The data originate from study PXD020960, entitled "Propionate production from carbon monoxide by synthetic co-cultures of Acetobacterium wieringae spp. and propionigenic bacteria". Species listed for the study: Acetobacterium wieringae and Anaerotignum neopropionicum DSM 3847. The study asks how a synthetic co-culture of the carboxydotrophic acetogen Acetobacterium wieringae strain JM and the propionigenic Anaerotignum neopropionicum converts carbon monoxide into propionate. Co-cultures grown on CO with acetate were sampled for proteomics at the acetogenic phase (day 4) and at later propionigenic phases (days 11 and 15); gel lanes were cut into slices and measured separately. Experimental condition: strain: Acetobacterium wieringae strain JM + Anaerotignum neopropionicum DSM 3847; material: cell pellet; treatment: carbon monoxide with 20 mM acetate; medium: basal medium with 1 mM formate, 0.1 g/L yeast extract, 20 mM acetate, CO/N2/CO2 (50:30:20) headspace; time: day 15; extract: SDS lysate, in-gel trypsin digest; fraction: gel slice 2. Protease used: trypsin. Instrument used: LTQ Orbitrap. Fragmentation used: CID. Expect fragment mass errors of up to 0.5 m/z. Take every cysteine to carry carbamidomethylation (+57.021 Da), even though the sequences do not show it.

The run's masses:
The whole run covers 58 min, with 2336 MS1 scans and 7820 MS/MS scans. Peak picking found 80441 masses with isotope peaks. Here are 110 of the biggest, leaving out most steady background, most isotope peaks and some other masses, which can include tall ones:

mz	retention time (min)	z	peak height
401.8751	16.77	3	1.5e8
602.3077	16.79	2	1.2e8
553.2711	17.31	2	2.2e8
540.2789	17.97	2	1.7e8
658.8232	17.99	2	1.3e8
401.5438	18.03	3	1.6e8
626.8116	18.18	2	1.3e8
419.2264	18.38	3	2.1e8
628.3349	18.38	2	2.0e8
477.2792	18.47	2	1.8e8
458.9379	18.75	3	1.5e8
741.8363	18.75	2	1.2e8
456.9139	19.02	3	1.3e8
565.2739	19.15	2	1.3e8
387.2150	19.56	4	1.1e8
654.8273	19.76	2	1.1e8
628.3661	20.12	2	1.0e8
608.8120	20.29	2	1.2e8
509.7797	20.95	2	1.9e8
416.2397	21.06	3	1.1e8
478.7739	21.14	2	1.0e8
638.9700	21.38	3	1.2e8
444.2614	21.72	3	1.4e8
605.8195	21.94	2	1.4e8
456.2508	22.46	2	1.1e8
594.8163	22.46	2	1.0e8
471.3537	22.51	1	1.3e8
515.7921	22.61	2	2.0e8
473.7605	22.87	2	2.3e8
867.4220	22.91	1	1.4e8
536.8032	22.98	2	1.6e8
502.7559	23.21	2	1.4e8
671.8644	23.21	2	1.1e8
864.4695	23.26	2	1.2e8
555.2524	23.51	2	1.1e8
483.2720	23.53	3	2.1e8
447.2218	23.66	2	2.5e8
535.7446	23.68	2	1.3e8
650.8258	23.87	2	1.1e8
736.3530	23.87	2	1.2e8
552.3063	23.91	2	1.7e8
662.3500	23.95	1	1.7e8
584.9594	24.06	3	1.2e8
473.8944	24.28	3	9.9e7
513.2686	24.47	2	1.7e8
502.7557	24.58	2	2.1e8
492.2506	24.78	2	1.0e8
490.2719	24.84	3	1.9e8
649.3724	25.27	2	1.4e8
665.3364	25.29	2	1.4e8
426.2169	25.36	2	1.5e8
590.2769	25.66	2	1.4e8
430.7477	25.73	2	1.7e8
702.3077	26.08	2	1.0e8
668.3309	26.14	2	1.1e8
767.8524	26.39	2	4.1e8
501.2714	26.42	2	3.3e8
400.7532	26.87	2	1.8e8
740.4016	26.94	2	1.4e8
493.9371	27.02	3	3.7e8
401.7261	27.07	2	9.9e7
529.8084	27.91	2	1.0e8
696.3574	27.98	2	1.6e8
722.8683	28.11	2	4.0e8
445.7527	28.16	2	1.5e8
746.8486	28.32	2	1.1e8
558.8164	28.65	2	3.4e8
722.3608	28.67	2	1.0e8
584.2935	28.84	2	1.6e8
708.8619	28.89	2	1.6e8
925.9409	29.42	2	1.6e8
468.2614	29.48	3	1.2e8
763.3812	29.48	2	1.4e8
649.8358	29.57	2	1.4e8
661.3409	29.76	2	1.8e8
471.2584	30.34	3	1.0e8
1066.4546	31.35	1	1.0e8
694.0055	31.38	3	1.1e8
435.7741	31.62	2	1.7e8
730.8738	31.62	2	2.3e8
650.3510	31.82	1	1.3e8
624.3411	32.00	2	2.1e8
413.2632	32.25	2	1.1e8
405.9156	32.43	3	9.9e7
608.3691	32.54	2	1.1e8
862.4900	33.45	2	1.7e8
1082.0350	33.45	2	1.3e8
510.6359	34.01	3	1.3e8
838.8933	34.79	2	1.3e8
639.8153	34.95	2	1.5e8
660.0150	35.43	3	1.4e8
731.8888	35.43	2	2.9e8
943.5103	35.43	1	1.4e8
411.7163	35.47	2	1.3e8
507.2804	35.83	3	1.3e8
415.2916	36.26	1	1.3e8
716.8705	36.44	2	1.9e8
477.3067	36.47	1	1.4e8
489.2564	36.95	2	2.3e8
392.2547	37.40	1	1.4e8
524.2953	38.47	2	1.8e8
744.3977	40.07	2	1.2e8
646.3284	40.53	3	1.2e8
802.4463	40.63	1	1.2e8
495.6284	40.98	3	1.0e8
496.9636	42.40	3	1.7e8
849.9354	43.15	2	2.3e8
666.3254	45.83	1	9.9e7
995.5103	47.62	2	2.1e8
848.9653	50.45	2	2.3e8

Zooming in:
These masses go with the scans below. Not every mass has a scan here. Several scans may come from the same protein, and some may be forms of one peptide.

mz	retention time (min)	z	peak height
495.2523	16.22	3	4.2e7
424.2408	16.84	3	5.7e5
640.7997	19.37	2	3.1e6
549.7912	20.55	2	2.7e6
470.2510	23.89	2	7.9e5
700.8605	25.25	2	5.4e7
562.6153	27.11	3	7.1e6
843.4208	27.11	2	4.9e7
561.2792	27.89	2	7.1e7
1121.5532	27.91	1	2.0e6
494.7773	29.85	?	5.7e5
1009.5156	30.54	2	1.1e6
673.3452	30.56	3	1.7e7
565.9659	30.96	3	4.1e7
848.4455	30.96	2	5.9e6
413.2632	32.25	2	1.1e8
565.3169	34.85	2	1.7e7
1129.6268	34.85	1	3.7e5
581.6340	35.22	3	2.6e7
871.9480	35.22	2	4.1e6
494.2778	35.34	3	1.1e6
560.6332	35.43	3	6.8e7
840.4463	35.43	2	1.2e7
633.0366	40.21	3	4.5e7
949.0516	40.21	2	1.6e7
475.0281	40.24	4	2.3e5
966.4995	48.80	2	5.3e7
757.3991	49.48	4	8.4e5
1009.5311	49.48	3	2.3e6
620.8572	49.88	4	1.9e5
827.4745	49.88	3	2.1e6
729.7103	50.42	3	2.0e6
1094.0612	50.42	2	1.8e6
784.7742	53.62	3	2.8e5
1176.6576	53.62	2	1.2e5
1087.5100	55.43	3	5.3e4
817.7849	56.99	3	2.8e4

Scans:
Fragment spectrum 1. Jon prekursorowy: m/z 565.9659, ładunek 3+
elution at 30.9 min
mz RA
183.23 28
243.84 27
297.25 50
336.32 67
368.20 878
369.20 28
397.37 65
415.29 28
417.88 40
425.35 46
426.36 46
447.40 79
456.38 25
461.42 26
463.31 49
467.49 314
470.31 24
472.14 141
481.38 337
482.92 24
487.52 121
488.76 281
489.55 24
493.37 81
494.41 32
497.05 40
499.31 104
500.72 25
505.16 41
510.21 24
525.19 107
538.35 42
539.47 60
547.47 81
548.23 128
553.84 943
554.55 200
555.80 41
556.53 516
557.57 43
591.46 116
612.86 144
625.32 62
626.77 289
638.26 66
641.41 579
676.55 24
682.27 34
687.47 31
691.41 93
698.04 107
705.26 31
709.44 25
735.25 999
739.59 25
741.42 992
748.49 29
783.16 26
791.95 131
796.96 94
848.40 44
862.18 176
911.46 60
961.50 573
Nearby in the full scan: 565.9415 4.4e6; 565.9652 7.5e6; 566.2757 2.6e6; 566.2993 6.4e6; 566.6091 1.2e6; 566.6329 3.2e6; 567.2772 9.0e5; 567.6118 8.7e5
Call: LTSLGFDKVPICM[Oxidation]AK (confident)
Fragment annotation: 525.19 y4; 638.26 y5; 735.25 y6; 417.88 y7(2+); 539.47 y9(2+); 612.86 y10(2+); 641.41 y11(2+); 698.04 y12(2+); 741.42 y13(2+); 791.95 y14(2+); 415.29 b4; 472.14 b5; 862.18 b8; 961.50 b9; 481.38 b9(2+)

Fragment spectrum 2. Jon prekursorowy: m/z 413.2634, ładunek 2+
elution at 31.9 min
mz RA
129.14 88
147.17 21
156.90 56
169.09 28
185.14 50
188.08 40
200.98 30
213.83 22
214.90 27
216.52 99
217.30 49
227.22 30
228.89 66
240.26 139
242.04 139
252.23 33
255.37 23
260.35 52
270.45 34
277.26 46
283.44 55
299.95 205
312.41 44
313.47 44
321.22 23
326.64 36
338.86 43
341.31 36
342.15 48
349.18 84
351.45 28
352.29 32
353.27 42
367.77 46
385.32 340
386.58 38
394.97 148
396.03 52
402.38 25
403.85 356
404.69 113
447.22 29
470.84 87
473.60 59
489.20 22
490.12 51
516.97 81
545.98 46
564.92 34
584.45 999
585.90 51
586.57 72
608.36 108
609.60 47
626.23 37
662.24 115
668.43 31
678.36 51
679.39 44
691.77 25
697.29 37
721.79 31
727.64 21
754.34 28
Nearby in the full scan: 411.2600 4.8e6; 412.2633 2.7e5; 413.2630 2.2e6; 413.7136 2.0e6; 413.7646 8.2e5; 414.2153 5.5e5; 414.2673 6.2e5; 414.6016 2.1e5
Call: AGLPNLLK (confident)
Fragment annotation: 147.17 y1; 260.35 y2; 584.45 y5; 349.18 y6(2+); 129.14 b2; 242.04 b3; 321.22 b4-H2O; 403.85 precursor-H2O(2+)

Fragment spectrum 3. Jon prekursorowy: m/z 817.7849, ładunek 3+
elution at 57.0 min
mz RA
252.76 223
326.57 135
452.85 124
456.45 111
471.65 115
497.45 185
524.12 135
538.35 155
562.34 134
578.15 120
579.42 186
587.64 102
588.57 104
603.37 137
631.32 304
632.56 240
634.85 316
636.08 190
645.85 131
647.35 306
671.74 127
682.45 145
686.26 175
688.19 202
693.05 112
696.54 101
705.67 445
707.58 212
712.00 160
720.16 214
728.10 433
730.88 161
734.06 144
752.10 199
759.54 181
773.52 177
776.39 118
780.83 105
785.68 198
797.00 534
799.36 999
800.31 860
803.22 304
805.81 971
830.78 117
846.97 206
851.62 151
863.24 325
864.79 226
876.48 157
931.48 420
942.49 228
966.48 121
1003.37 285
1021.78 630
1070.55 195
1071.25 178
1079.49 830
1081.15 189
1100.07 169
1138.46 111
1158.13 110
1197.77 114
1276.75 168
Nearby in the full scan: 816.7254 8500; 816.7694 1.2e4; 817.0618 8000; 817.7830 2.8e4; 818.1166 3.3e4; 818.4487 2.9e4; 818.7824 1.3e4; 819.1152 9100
Call: not identified

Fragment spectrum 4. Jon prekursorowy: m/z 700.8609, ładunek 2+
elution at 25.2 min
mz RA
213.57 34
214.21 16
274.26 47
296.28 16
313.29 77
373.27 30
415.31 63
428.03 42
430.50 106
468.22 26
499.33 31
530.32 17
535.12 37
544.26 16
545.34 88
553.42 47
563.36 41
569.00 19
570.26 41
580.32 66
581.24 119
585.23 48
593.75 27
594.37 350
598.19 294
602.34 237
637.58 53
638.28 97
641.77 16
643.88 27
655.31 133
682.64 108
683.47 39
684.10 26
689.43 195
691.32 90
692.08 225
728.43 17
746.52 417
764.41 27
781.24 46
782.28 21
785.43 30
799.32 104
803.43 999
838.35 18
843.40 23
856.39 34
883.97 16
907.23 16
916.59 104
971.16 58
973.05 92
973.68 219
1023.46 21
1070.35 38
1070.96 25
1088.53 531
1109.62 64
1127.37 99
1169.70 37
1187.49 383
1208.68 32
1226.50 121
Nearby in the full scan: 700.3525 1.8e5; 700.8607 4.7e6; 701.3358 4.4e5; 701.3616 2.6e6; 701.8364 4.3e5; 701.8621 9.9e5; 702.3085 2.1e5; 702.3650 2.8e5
Call: NVVDGLGGSGDGVVR (confident)
Fragment annotation: 274.26 y2; 373.27 y3; 430.50 y4; 545.34 y5; 602.34 y6; 689.43 y7; 746.52 y8; 803.43 y9; 916.59 y10; 973.68 y11; 1088.53 y12; 1187.49 y13; 594.37 y13(2+); 643.88 y14(2+); 214.21 b2; 313.29 b3; 428.03 b4; 598.19 b6; 655.31 b7; 799.32 b9; 856.39 b10; 1127.37 b13; 1226.50 b14; 728.43 y8-H2O; 785.43 y9-H2O; 1169.70 y13-H2O; 468.22 b5-NH3; 580.32 b6-H2O; 581.24 b6-NH3; 638.28 b7-NH3; 838.35 b10-H2O; 1109.62 b13-H2O; 1208.68 b14-H2O; 570.26 a6; 692.08 precursor-H2O(2+)

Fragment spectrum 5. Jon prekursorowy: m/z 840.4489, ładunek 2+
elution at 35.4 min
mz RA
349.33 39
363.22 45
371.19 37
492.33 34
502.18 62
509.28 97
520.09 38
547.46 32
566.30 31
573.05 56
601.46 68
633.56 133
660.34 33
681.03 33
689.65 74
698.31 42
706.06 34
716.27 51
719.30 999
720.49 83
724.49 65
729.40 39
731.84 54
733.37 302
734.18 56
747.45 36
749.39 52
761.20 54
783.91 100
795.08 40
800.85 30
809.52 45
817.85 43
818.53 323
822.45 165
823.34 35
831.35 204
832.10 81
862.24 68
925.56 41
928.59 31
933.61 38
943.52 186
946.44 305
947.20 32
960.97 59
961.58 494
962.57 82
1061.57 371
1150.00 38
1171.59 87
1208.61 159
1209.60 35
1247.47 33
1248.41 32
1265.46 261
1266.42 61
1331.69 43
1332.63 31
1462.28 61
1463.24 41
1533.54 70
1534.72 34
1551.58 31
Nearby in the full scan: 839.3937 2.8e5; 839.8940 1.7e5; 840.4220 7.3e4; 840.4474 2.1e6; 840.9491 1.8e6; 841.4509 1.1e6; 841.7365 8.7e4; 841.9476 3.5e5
Relative to scan 1, the neutral mass is about 15.99 Da lighter. Recurring here: that scan's b8 and b9. Moved by the same mass, divided by the ion's charge: that scan's y4 to 509.28, y6 to 719.30, y11(2+) to 633.56, y13(2+) to 733.37, y14(2+) to 783.91.
Call: LTSLGFDKVPICMAK (confident)
Fragment annotation: 509.28 y4; 719.30 y6; 818.53 y7; 946.44 y8; 1061.57 y9; 1208.61 y10; 1265.46 y11; 633.56 y11(2+); 733.37 y13(2+); 783.91 y14(2+); 862.24 b8; 961.58 b9; 1171.59 b11; 1331.69 b12; 1533.54 b14; 1247.47 y11-H2O; 601.46 b6-H2O; 716.27 b7-H2O; 943.52 b9-H2O; 831.35 precursor-H2O(2+); 720.49 y6 13C; 962.57 b9 13C; 1209.60 y10 13C; 1248.41 y11-H2O 13C; 1266.42 y11 13C; 1332.63 b12 13C; 1534.72 b14 13C

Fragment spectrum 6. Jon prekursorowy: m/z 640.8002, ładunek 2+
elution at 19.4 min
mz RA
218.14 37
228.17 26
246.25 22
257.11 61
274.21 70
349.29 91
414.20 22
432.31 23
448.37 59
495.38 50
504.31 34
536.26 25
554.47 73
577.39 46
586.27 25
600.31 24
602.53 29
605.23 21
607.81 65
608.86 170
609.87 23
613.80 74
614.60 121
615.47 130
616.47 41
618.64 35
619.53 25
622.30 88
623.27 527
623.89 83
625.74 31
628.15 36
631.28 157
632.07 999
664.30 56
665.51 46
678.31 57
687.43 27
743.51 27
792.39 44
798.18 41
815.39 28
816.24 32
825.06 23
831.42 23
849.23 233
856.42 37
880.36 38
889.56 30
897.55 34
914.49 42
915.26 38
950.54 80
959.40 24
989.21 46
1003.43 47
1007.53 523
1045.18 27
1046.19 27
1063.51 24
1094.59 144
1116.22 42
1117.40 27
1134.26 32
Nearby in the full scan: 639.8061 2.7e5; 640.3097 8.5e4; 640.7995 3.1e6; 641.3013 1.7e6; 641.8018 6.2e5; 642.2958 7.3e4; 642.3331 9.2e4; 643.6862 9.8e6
Call: WSGTGNTEVMAK (confident)
Fragment annotation: 218.14 y2; 349.29 y3; 448.37 y4; 577.39 y5; 792.39 y7; 950.54 y9; 1007.53 y10; 504.31 y10(2+); 1094.59 y11; 274.21 b2; 432.31 b4; 1063.51 b10; 831.42 y8-H2O; 414.20 b4-H2O; 586.27 b6-NH3; 687.43 b7-NH3; 815.39 b8-H2O; 914.49 b9-H2O; 246.25 a2; 632.07 precursor-H2O(2+)

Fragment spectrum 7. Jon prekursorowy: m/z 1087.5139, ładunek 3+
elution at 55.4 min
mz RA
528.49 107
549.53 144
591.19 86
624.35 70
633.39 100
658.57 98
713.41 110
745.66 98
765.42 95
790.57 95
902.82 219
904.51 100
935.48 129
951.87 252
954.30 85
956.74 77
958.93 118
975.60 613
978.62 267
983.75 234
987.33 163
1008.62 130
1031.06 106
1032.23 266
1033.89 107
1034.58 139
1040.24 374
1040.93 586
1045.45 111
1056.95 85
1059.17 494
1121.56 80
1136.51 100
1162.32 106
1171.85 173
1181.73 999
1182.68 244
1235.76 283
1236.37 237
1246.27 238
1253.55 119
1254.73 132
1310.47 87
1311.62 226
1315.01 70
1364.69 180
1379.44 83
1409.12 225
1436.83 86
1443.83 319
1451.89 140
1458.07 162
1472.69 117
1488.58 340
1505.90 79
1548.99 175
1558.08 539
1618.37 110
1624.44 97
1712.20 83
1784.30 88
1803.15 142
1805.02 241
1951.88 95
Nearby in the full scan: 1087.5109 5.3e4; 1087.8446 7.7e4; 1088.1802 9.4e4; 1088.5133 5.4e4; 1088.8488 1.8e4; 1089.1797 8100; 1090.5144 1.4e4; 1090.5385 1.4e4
Call: IALGCPSM[Oxidation]GDEVLEEGEFEPFFSSIEGGLK (fairly confident)
Fragment annotation: 790.57 y8; 1181.73 y11; 1310.47 y12; 951.87 y17(2+); 1488.58 b14; 902.82 b17(2+); 975.60 b18(2+); 1040.93 b19(2+); 1236.37 b22(2+); 1443.83 b26(2+); 1472.69 b27(2+); 1558.08 b29(2+); 1364.69 y25-H2O(2+); 1548.99 b29-H2O(2+); 1182.68 y11 13C

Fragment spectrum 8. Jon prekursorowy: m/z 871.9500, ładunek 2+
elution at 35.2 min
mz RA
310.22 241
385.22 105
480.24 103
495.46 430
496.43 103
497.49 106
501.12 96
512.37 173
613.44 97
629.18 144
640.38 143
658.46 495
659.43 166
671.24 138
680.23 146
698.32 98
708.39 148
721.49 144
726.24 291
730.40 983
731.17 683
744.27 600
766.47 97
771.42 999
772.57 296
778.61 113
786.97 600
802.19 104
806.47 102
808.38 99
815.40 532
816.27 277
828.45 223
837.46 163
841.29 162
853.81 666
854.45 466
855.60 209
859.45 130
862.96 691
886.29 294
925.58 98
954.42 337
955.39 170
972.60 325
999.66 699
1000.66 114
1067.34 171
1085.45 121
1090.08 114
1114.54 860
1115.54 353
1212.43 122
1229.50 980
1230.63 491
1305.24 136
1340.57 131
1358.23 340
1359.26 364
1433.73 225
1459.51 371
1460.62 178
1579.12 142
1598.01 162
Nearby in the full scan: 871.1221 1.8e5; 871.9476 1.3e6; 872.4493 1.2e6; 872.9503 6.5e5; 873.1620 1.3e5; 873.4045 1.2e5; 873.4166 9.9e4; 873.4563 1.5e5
Call: LGLTEDDLDLYGKYK (confident)
Fragment annotation: 310.22 y2; 495.46 y4; 658.46 y5; 771.42 y6; 886.29 y7; 999.66 y8; 1114.54 y9; 1229.50 y10; 1459.51 y12; 730.40 y12(2+); 786.97 y13(2+); 815.40 y14(2+); 385.22 b4; 629.18 b6; 744.27 b7; 972.60 b9; 1085.45 b10; 1433.73 b13; 640.38 y5-H2O; 1340.57 y11-H2O; 721.49 y12-H2O(2+); 726.24 b7-H2O; 954.42 b9-H2O; 862.96 precursor-H2O(2+); 496.43 y4 13C; 659.43 y5 13C; 772.57 y6 13C; 955.39 b9-H2O 13C; 1000.66 y8 13C; 1115.54 y9 13C; 1230.63 y10 13C; 1460.62 y12 13C

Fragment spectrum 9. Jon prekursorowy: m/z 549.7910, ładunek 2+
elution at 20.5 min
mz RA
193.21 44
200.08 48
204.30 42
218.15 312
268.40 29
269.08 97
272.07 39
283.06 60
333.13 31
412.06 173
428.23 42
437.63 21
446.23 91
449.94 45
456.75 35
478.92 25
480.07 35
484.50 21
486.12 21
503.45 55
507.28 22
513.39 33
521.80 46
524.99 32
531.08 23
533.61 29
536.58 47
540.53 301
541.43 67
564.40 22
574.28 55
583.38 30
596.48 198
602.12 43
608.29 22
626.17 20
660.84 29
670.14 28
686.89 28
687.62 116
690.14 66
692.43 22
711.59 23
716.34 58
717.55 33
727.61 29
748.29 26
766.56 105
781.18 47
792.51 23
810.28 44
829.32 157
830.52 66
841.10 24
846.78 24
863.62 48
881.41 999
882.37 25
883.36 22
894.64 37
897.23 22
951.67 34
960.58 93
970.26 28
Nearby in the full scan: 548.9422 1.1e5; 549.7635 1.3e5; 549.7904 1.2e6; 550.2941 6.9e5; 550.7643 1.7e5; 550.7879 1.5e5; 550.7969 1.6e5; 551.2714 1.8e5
Call: [Gln->pyro-Glu]-QGNELKIDAK (confident)
Fragment annotation: 218.15 y2; 333.13 y3; 446.23 y4; 574.28 y5; 283.06 b3; 412.06 b4; 766.56 b7; 881.41 b8; 200.08 y2-H2O; 428.23 y4-H2O; 507.28 b5-H2O; 748.29 b7-H2O; 540.53 precursor-H2O(2+); 882.37 b8 13C

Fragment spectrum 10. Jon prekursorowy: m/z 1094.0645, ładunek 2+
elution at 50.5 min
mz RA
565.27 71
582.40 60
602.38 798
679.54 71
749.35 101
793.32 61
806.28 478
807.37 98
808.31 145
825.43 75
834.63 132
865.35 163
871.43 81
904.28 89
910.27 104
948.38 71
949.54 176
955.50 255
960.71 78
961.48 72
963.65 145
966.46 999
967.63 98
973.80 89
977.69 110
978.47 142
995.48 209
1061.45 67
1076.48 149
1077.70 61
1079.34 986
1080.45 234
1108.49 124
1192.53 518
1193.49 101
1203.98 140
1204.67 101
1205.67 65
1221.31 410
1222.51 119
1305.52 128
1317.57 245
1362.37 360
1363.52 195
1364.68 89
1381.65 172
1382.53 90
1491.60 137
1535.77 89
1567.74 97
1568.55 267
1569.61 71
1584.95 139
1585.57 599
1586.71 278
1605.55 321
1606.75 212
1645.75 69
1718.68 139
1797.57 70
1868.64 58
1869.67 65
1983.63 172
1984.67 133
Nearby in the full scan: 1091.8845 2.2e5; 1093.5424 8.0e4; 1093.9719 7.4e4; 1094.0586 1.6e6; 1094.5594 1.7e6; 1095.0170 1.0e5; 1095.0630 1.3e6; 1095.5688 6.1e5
Call: AGINLLNEGLIICGFPDADGK (confident)
Fragment annotation: 602.38 y6; 749.35 y7; 806.28 y8; 966.46 y9; 1079.34 y10; 1192.53 y11; 1305.52 y12; 1362.37 y13; 1491.60 y14; 1605.55 y15; 1718.68 y16; 582.40 b6; 825.43 b8; 995.48 b10; 1108.49 b11; 1221.31 b12; 1381.65 b13; 1585.57 b15; 1797.57 b17; 1868.64 b18; 1983.63 b19; 948.38 y9-H2O; 1061.45 y10-H2O; 565.27 b6-NH3; 808.31 b8-NH3; 865.35 b9-NH3; 978.47 b10-NH3; 1204.67 b12-NH3; 1567.74 b15-H2O; 967.63 y9 13C; 1080.45 y10 13C; 1193.49 y11 13C; 1205.67 b12-NH3 13C; 1363.52 y13 13C; 1382.53 b13 13C; 1586.71 b15 13C; 1606.75 y15 13C; 1869.67 b18 13C; 1984.67 b19 13C

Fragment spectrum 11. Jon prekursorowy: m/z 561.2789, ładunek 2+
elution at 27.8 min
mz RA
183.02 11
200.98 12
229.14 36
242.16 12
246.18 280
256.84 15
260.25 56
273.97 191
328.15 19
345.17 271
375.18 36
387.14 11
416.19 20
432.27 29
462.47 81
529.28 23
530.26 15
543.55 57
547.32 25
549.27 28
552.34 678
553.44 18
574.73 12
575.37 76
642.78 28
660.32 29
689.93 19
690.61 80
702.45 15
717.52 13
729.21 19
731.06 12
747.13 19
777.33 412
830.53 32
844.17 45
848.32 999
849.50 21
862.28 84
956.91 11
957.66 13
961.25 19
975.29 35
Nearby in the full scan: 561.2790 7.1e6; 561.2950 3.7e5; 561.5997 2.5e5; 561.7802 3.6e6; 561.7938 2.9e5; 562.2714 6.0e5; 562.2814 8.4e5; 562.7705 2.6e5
Call: CLASDISDLK (confident)
Fragment annotation: 260.25 y2; 375.18 y3; 462.47 y4; 575.37 y5; 690.61 y6; 777.33 y7; 848.32 y8; 273.97 b2; 345.17 b3; 432.27 b4; 547.32 b5; 660.32 b6; 862.28 b8; 975.29 b9; 830.53 y8-H2O; 529.28 b5-H2O; 844.17 b8-H2O; 246.18 a2; 552.34 precursor-H2O(2+); 849.50 y8 13C

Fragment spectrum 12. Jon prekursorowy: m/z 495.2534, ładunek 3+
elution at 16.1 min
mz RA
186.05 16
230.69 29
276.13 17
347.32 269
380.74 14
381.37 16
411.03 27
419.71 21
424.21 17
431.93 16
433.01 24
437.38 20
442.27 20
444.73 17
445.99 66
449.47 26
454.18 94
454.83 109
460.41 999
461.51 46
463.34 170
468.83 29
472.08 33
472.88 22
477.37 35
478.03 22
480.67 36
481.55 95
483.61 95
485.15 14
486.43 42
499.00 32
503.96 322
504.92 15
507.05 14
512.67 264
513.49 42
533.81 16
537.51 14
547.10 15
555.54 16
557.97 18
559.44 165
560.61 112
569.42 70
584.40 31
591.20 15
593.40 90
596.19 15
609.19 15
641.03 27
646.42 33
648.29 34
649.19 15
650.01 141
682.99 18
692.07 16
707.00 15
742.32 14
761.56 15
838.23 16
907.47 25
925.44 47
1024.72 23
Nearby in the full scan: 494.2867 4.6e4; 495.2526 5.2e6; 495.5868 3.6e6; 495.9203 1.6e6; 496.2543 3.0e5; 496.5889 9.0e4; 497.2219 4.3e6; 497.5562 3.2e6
Call: ANIAHGCNSVIATR (leaning); or ANIAHGCNSVLATR (doubtful)
I/L variants: identical fragment masses.
Fragment annotation under the best match: 347.32 y3; 460.41 y4; 230.69 y4(2+); 559.44 y5; 646.42 y6; 593.40 y11(2+); 650.01 y12(2+); 419.71 b8(2+); 925.44 b9; 463.34 b9(2+); 512.67 b10(2+); 569.42 b11(2+); 442.27 y4-H2O; 584.40 y11-H2O(2+); 641.03 y12-H2O(2+); 907.47 b9-H2O; 454.18 b9-H2O(2+); 503.96 b10-H2O(2+); 461.51 y4 13C

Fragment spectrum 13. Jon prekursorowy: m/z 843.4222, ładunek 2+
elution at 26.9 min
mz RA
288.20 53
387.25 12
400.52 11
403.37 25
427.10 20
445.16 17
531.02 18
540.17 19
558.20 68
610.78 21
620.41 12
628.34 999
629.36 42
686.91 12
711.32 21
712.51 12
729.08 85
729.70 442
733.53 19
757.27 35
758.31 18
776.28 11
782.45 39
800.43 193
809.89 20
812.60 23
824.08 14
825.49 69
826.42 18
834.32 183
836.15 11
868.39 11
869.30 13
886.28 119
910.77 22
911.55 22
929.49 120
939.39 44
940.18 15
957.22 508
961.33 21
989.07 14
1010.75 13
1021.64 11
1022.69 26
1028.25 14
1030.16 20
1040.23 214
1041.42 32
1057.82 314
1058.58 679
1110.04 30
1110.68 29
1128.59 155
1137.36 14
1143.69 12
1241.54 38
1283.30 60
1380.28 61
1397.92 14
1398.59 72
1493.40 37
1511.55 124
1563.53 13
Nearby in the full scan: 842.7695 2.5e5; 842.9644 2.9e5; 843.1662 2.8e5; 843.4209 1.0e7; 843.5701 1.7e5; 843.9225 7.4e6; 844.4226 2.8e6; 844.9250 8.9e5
Call: SDIEIAQEATPQDIR (confident)
Fragment annotation: 403.37 y3; 628.34 y5; 729.70 y6; 800.43 y7; 929.49 y8; 1057.82 y9; 1128.59 y10; 1241.54 y11; 558.20 b5; 757.27 b7; 886.28 b8; 957.22 b9; 1058.58 b10; 1398.59 b13; 1511.55 b14; 711.32 y6-H2O; 782.45 y7-H2O; 911.55 y8-H2O; 1110.68 y10-H2O; 939.39 b9-H2O; 1040.23 b10-H2O or y9-NH3; 834.32 precursor-H2O(2+); 712.51 y6-H2O 13C; 758.31 b7 13C

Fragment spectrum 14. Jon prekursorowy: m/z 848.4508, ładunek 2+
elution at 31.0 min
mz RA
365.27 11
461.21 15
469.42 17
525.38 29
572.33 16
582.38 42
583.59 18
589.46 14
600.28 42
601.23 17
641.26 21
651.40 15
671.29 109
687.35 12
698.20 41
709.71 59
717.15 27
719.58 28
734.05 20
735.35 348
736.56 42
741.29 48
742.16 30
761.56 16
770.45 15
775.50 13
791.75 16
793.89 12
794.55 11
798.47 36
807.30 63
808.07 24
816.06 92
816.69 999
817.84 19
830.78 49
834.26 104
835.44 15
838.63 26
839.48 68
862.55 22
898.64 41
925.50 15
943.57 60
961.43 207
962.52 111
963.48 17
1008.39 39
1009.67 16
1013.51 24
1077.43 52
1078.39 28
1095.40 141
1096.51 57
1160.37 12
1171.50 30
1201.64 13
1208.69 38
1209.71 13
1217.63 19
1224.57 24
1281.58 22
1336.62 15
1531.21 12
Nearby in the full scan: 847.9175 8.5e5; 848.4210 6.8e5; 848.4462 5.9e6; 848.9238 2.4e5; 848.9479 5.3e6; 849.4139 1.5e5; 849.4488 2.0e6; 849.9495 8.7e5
The same neutral mass as scan 1, in a different charge state and at about the same time. The peaks in common include scan 1's b8, b9, y6, y11(2+) and y13(2+).
Call: LTSLGFDKVPICM[Oxidation]AK (confident)
Fragment annotation: 735.35 y6; 834.26 y7; 1077.43 y9; 1224.57 y10; 1281.58 y11; 641.26 y11(2+); 741.29 y13(2+); 862.55 b8; 961.43 b9; 1171.50 b11; 943.57 b9-H2O; 839.48 precursor-H2O(2+); 835.44 y7 13C; 1078.39 y9 13C

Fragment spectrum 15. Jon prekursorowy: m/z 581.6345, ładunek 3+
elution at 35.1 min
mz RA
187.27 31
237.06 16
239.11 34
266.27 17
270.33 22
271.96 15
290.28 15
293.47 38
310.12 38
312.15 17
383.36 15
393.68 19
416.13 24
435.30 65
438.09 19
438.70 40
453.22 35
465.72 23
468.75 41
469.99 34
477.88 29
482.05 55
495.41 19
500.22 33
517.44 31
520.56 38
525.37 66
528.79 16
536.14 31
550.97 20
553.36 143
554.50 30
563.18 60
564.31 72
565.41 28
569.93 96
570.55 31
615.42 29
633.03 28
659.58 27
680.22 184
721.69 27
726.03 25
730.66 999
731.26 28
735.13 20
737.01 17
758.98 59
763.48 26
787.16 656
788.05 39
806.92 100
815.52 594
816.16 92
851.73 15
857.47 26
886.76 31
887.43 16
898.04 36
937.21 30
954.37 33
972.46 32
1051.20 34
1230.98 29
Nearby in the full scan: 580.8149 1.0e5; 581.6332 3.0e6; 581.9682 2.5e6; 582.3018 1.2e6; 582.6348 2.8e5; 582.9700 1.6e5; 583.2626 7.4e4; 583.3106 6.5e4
Same neutral mass as scan 8, at another charge and at about the same time. Shared peaks include scan 8's b9, y2, y12(2+), y13(2+) and y14(2+).
Call: LGLTEDDLDLYGKYK (confident)
Fragment annotation: 310.12 y2; 500.22 y8(2+); 615.42 y10(2+); 680.22 y11(2+); 730.66 y12(2+); 787.16 y13(2+); 815.52 y14(2+); 857.47 b8; 972.46 b9

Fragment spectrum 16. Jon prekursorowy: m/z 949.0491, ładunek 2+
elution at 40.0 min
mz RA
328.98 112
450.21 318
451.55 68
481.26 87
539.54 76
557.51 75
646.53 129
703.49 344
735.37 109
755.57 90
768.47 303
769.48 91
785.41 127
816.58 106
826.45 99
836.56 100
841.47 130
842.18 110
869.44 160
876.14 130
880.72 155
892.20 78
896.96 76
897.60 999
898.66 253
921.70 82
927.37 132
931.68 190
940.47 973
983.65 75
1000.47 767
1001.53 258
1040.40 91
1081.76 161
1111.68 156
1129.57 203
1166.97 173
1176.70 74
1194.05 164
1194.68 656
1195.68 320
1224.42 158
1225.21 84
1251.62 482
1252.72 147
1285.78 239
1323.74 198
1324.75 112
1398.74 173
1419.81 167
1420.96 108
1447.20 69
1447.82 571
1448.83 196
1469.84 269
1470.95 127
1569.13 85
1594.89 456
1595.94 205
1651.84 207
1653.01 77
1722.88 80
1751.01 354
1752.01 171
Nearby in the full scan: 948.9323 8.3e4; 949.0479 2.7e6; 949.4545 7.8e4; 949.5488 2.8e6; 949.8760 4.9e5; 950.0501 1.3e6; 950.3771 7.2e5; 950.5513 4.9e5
Call: NTLVALREPSLGPVFGVK (confident)
Fragment annotation: 450.21 y4; 646.53 y6; 703.49 y7; 816.58 y8; 1000.47 y10; 1129.57 y11; 1285.78 y12; 1398.74 y13; 1469.84 y14; 735.37 y14(2+); 1569.13 y15; 841.47 y16(2+); 892.20 y17(2+); 328.98 b3; 768.47 b7; 897.60 b8; 1081.76 b10; 1194.68 b11; 1251.62 b12; 1447.82 b14; 1594.89 b15; 1651.84 b16; 826.45 b16(2+); 1751.01 b17; 876.14 b17(2+); 983.65 y10-NH3; 1111.68 y11-H2O; 481.26 b5-H2O; 1176.70 b11-H2O; 869.44 a8; 1419.81 a14; 940.47 precursor-H2O(2+); 769.48 b7 13C; 898.66 b8 13C; 1001.53 y10 13C; 1195.68 b11 13C; 1252.72 b12 13C; 1448.83 b14 13C; 1470.95 y14 13C; 1595.94 b15 13C; 1653.01 b16 13C; 1752.01 b17 13C

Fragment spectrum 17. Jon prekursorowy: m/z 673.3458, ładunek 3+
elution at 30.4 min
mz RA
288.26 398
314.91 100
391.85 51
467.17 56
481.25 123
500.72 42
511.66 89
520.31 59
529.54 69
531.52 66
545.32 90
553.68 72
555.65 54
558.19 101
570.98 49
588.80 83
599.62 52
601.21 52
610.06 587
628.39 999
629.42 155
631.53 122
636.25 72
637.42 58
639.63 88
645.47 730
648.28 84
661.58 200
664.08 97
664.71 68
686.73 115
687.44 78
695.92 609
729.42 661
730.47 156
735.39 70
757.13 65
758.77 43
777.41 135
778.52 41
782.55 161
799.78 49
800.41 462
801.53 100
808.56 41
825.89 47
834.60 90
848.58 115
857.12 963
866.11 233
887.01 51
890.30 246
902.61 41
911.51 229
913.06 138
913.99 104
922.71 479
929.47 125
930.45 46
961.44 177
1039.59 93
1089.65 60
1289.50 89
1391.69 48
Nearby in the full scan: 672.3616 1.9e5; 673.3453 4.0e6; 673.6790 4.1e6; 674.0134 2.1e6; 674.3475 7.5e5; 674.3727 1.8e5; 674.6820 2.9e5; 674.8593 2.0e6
Against scan 13, the neutral mass is about 332.19 Da heavier. The peaks in common include scan 13's y5, y6, y7 and y8. Shifted by that mass: scan 13's b7 to 1089.65 (b10 here).
Call: GFKSDIEIAQEATPQDIR (confident)
Fragment annotation: 288.26 y2; 628.39 y5; 314.91 y5(2+); 729.42 y6; 800.41 y7; 929.47 y8; 529.54 y9(2+); 648.28 b6; 777.41 b7; 961.44 b9; 481.25 b9(2+); 1089.65 b10; 545.32 b10(2+); 610.06 b11(2+); 645.47 b12(2+); 695.92 b13(2+); 808.56 b15(2+); 866.11 b16(2+); 922.71 b17(2+); 911.51 y8-H2O; 520.31 y9-H2O(2+); 834.60 y15-H2O(2+); 735.39 b14-H2O(2+); 857.12 b16-H2O(2+); 629.42 y5 13C; 730.47 y6 13C; 778.52 b7 13C; 801.53 y7 13C; 930.45 y8 13C

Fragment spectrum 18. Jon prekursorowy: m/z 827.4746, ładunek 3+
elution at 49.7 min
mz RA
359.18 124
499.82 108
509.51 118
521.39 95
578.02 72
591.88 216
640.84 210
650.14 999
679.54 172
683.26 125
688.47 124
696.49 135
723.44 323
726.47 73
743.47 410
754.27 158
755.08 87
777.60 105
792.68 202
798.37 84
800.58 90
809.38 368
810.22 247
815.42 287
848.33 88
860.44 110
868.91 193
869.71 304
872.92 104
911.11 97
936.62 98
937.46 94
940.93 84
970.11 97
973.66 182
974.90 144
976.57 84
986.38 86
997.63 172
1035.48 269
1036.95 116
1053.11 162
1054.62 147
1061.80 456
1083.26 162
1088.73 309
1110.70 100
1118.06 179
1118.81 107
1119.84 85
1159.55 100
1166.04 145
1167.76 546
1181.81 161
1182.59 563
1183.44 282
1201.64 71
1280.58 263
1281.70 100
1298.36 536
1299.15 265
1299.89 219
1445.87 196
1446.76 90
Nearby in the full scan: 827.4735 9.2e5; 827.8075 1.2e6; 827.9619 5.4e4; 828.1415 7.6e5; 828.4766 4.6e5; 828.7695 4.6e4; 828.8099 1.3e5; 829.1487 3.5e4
Call: KLPAVVAINEFPLDTEAELALVK (confident)
Fragment annotation: 359.18 y3; 743.47 y7; 973.66 y9; 1088.73 y10; 1201.64 y11; 650.14 y12(2+); 1445.87 y13; 723.44 y13(2+); 509.51 b5; 679.54 b7; 792.68 b8; 1182.59 b11; 591.88 b11(2+); 869.71 b16(2+); 1061.80 b20(2+); 1118.06 b21(2+); 1167.76 b22(2+); 726.47 y7-NH3; 640.84 b12(2+) or y12-H2O(2+); 1183.44 b11 13C; 1446.76 y13 13C

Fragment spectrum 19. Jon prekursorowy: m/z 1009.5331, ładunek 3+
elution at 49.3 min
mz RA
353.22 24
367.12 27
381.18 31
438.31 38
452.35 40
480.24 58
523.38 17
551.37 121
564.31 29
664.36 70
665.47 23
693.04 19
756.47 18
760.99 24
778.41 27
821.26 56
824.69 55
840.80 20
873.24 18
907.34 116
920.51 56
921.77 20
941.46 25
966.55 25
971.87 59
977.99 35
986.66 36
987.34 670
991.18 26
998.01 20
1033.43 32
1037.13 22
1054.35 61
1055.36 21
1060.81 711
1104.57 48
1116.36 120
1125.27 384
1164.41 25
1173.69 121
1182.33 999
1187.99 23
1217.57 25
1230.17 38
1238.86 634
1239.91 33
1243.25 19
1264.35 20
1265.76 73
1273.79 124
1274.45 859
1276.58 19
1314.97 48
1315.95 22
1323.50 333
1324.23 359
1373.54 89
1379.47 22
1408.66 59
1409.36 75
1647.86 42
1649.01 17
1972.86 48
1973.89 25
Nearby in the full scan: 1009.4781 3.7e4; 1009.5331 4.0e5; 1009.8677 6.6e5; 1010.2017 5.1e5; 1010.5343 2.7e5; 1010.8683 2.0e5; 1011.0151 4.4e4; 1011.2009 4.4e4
Call: LPAVVAINEFPLDTEAELALVKEECQK (confident)
Fragment annotation: 564.31 y4; 821.26 y6; 920.51 y7; 1033.43 y8; 1104.57 y9; 1217.57 y10; 1647.86 y14; 824.69 y14(2+); 1972.86 y17; 987.34 y17(2+); 1060.81 y18(2+); 1125.27 y19(2+); 1182.33 y20(2+); 1238.86 y21(2+); 1274.45 y22(2+); 1323.50 y23(2+); 1373.54 y24(2+); 1408.66 y25(2+); 971.87 y26(3+); 381.18 b4; 480.24 b5; 551.37 b6; 664.36 b7; 778.41 b8; 907.34 b9; 840.80 b16(2+); 977.99 y17-H2O(2+); 353.22 a4; 1116.36 y19-H2O(2+) or y19-NH3(2+); 665.47 b7 13C; 1649.01 y14 13C; 1973.89 y17 13C

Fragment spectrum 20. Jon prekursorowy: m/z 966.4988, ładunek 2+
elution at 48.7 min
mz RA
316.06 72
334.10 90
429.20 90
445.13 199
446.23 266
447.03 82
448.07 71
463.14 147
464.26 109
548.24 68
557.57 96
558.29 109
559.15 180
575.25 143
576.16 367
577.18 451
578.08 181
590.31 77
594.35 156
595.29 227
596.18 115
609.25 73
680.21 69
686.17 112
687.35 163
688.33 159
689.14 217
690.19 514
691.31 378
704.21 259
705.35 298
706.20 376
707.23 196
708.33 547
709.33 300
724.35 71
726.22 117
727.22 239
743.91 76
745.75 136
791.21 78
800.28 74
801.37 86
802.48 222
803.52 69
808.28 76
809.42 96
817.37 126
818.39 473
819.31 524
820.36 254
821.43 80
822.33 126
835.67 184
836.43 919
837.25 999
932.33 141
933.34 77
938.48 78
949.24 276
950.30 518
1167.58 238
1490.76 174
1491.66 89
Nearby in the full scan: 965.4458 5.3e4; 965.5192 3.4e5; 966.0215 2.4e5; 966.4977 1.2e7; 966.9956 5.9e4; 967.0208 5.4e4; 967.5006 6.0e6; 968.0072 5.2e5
Call: unassigned

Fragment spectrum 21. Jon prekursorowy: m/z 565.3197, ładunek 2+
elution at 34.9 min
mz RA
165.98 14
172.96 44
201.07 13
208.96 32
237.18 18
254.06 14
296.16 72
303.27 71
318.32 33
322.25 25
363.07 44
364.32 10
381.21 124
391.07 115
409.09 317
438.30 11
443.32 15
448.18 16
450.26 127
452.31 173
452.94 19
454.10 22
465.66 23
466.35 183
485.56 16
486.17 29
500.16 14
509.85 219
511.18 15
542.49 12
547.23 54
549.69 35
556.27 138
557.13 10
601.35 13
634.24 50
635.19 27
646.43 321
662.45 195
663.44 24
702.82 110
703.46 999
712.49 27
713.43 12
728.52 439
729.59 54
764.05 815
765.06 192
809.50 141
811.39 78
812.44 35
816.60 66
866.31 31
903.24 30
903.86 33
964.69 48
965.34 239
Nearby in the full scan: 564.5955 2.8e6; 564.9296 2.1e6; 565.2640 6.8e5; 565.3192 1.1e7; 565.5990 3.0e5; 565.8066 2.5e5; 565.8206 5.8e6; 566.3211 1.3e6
Relative to scan 16, this peptide measures about 767.46 Da lighter. Shared peaks include scan 16's y4, y6, y7 and y8.
Call: EPSLGPVFGVK (confident)
Fragment annotation: 303.27 y3; 450.26 y4; 646.43 y6; 703.46 y7; 816.60 y8; 409.09 y8(2+); 452.31 y9(2+); 296.16 b3-H2O; 466.35 b5-H2O; 662.45 b7-H2O; 809.50 b8-H2O; 556.27 precursor-H2O(2+); 663.44 b7-H2O 13C

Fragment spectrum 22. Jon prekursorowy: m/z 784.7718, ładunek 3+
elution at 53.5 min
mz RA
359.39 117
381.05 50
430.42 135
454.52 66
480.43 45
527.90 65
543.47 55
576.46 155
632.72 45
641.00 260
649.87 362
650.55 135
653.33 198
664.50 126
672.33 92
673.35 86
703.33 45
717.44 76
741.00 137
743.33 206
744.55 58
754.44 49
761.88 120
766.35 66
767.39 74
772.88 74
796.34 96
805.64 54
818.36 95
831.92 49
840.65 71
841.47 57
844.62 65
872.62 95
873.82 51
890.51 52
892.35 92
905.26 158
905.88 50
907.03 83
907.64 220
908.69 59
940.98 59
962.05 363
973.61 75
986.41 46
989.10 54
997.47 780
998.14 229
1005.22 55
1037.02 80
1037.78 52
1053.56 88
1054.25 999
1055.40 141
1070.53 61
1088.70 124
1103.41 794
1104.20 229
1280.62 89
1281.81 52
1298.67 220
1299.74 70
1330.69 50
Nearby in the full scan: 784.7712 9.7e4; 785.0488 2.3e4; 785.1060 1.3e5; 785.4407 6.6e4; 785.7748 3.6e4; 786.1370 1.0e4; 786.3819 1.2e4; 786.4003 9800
Relative to scan 18, the neutral mass is about 128.11 Da lighter. Recurring here: that scan's y3, y9, y10 and y12(2+). Shifted by that mass, divided by the ion's charge: that scan's b8 to 664.50 (b7 here), b16(2+) to 805.64 (b15(2+) here), b20(2+) to 997.47 (b19(2+) here), b21(2+) to 1054.25 (b20(2+) here), b22(2+) to 1103.41 (b21(2+) here).
Call: LPAVVAINEFPLDTEAELALVK (confident)
Fragment annotation: 359.39 y3; 430.42 y4; 543.47 y5; 872.62 y8; 973.61 y9; 1088.70 y10; 649.87 y12(2+); 480.43 b5; 664.50 b7; 907.64 b9; 576.46 b11(2+); 741.00 b14(2+); 805.64 b15(2+); 962.05 b18(2+); 997.47 b19(2+); 1054.25 b20(2+); 1103.41 b21(2+); 641.00 y12-H2O(2+); 890.51 b9-NH3; 908.69 b9 13C

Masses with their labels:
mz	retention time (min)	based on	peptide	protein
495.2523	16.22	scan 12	ANIAHGCNSVIATR (I or L uncertain)	fhs
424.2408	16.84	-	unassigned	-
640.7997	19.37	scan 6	WSGTGNTEVMAK	Flavodoxin (A0A136WCU3)
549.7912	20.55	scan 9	[Gln->pyro-Glu]-QGNELKIDAK	fhs
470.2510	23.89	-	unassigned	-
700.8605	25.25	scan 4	NVVDGLGGSGDGVVR	fhs
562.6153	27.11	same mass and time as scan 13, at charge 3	SDIEIAQEATPQDIR	fhs
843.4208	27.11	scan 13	SDIEIAQEATPQDIR	fhs
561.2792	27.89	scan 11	CLASDISDLK	fhs
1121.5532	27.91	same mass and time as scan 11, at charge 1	CLASDISDLK	fhs
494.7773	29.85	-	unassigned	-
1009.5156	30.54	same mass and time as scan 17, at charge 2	GFKSDIEIAQEATPQDIR	fhs
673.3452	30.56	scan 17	GFKSDIEIAQEATPQDIR	fhs
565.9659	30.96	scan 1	LTSLGFDKVPICM[Oxidation]AK	fhs
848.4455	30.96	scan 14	LTSLGFDKVPICM[Oxidation]AK	fhs
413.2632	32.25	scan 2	AGLPNLLK	fhs
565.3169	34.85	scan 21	EPSLGPVFGVK	fhs
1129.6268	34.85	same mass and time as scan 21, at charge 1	EPSLGPVFGVK	fhs
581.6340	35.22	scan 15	LGLTEDDLDLYGKYK	fhs
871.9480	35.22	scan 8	LGLTEDDLDLYGKYK	fhs
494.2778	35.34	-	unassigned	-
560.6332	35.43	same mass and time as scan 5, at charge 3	LTSLGFDKVPICMAK	fhs
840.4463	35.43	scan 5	LTSLGFDKVPICMAK	fhs
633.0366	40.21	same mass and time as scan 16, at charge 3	NTLVALREPSLGPVFGVK	fhs
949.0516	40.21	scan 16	NTLVALREPSLGPVFGVK	fhs
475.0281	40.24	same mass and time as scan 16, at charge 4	NTLVALREPSLGPVFGVK	fhs
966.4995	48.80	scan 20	unassigned	-
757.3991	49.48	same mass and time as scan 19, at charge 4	LPAVVAINEFPLDTEAELALVKEECQK	fhs
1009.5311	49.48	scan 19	LPAVVAINEFPLDTEAELALVKEECQK	fhs
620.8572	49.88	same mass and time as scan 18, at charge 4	KLPAVVAINEFPLDTEAELALVK	fhs
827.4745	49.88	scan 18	KLPAVVAINEFPLDTEAELALVK	fhs
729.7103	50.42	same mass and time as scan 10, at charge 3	AGINLLNEGLIICGFPDADGK	Flavodoxin (A0A136WCU3)
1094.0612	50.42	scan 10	AGINLLNEGLIICGFPDADGK	Flavodoxin (A0A136WCU3)
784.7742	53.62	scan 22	LPAVVAINEFPLDTEAELALVK	fhs
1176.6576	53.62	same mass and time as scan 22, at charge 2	LPAVVAINEFPLDTEAELALVK	fhs
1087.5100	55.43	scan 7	IALGCPSM[Oxidation]GDEVLEEGEFEPFFSSIEGGLK	Flavodoxin (A0A136WCU3)
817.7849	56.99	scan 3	unassigned	-

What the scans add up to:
- Scans 1, 2, 4, 5, 8, 9, 11, 12, 13, 14, 15, 16, 17, 18, 19, 21 and 22: 14 peptides of Formate--tetrahydrofolate ligase (fhs, A0ABY6HCB1, Acetobacterium wieringae). These scans cover residues 2-19, 25-39, 89-106, 151-160, 177-191, 208-217, 274-287, 356-363, 373-400 and 476-490 of its 558 residues.
- Scans 6, 7 and 10: 3 peptides of Flavodoxin (CLNEO_22200, A0A136WCU3, Anaerotignum neopropionicum). These scans cover residues 8-19, 47-76 and 104-124 of its 137 residues.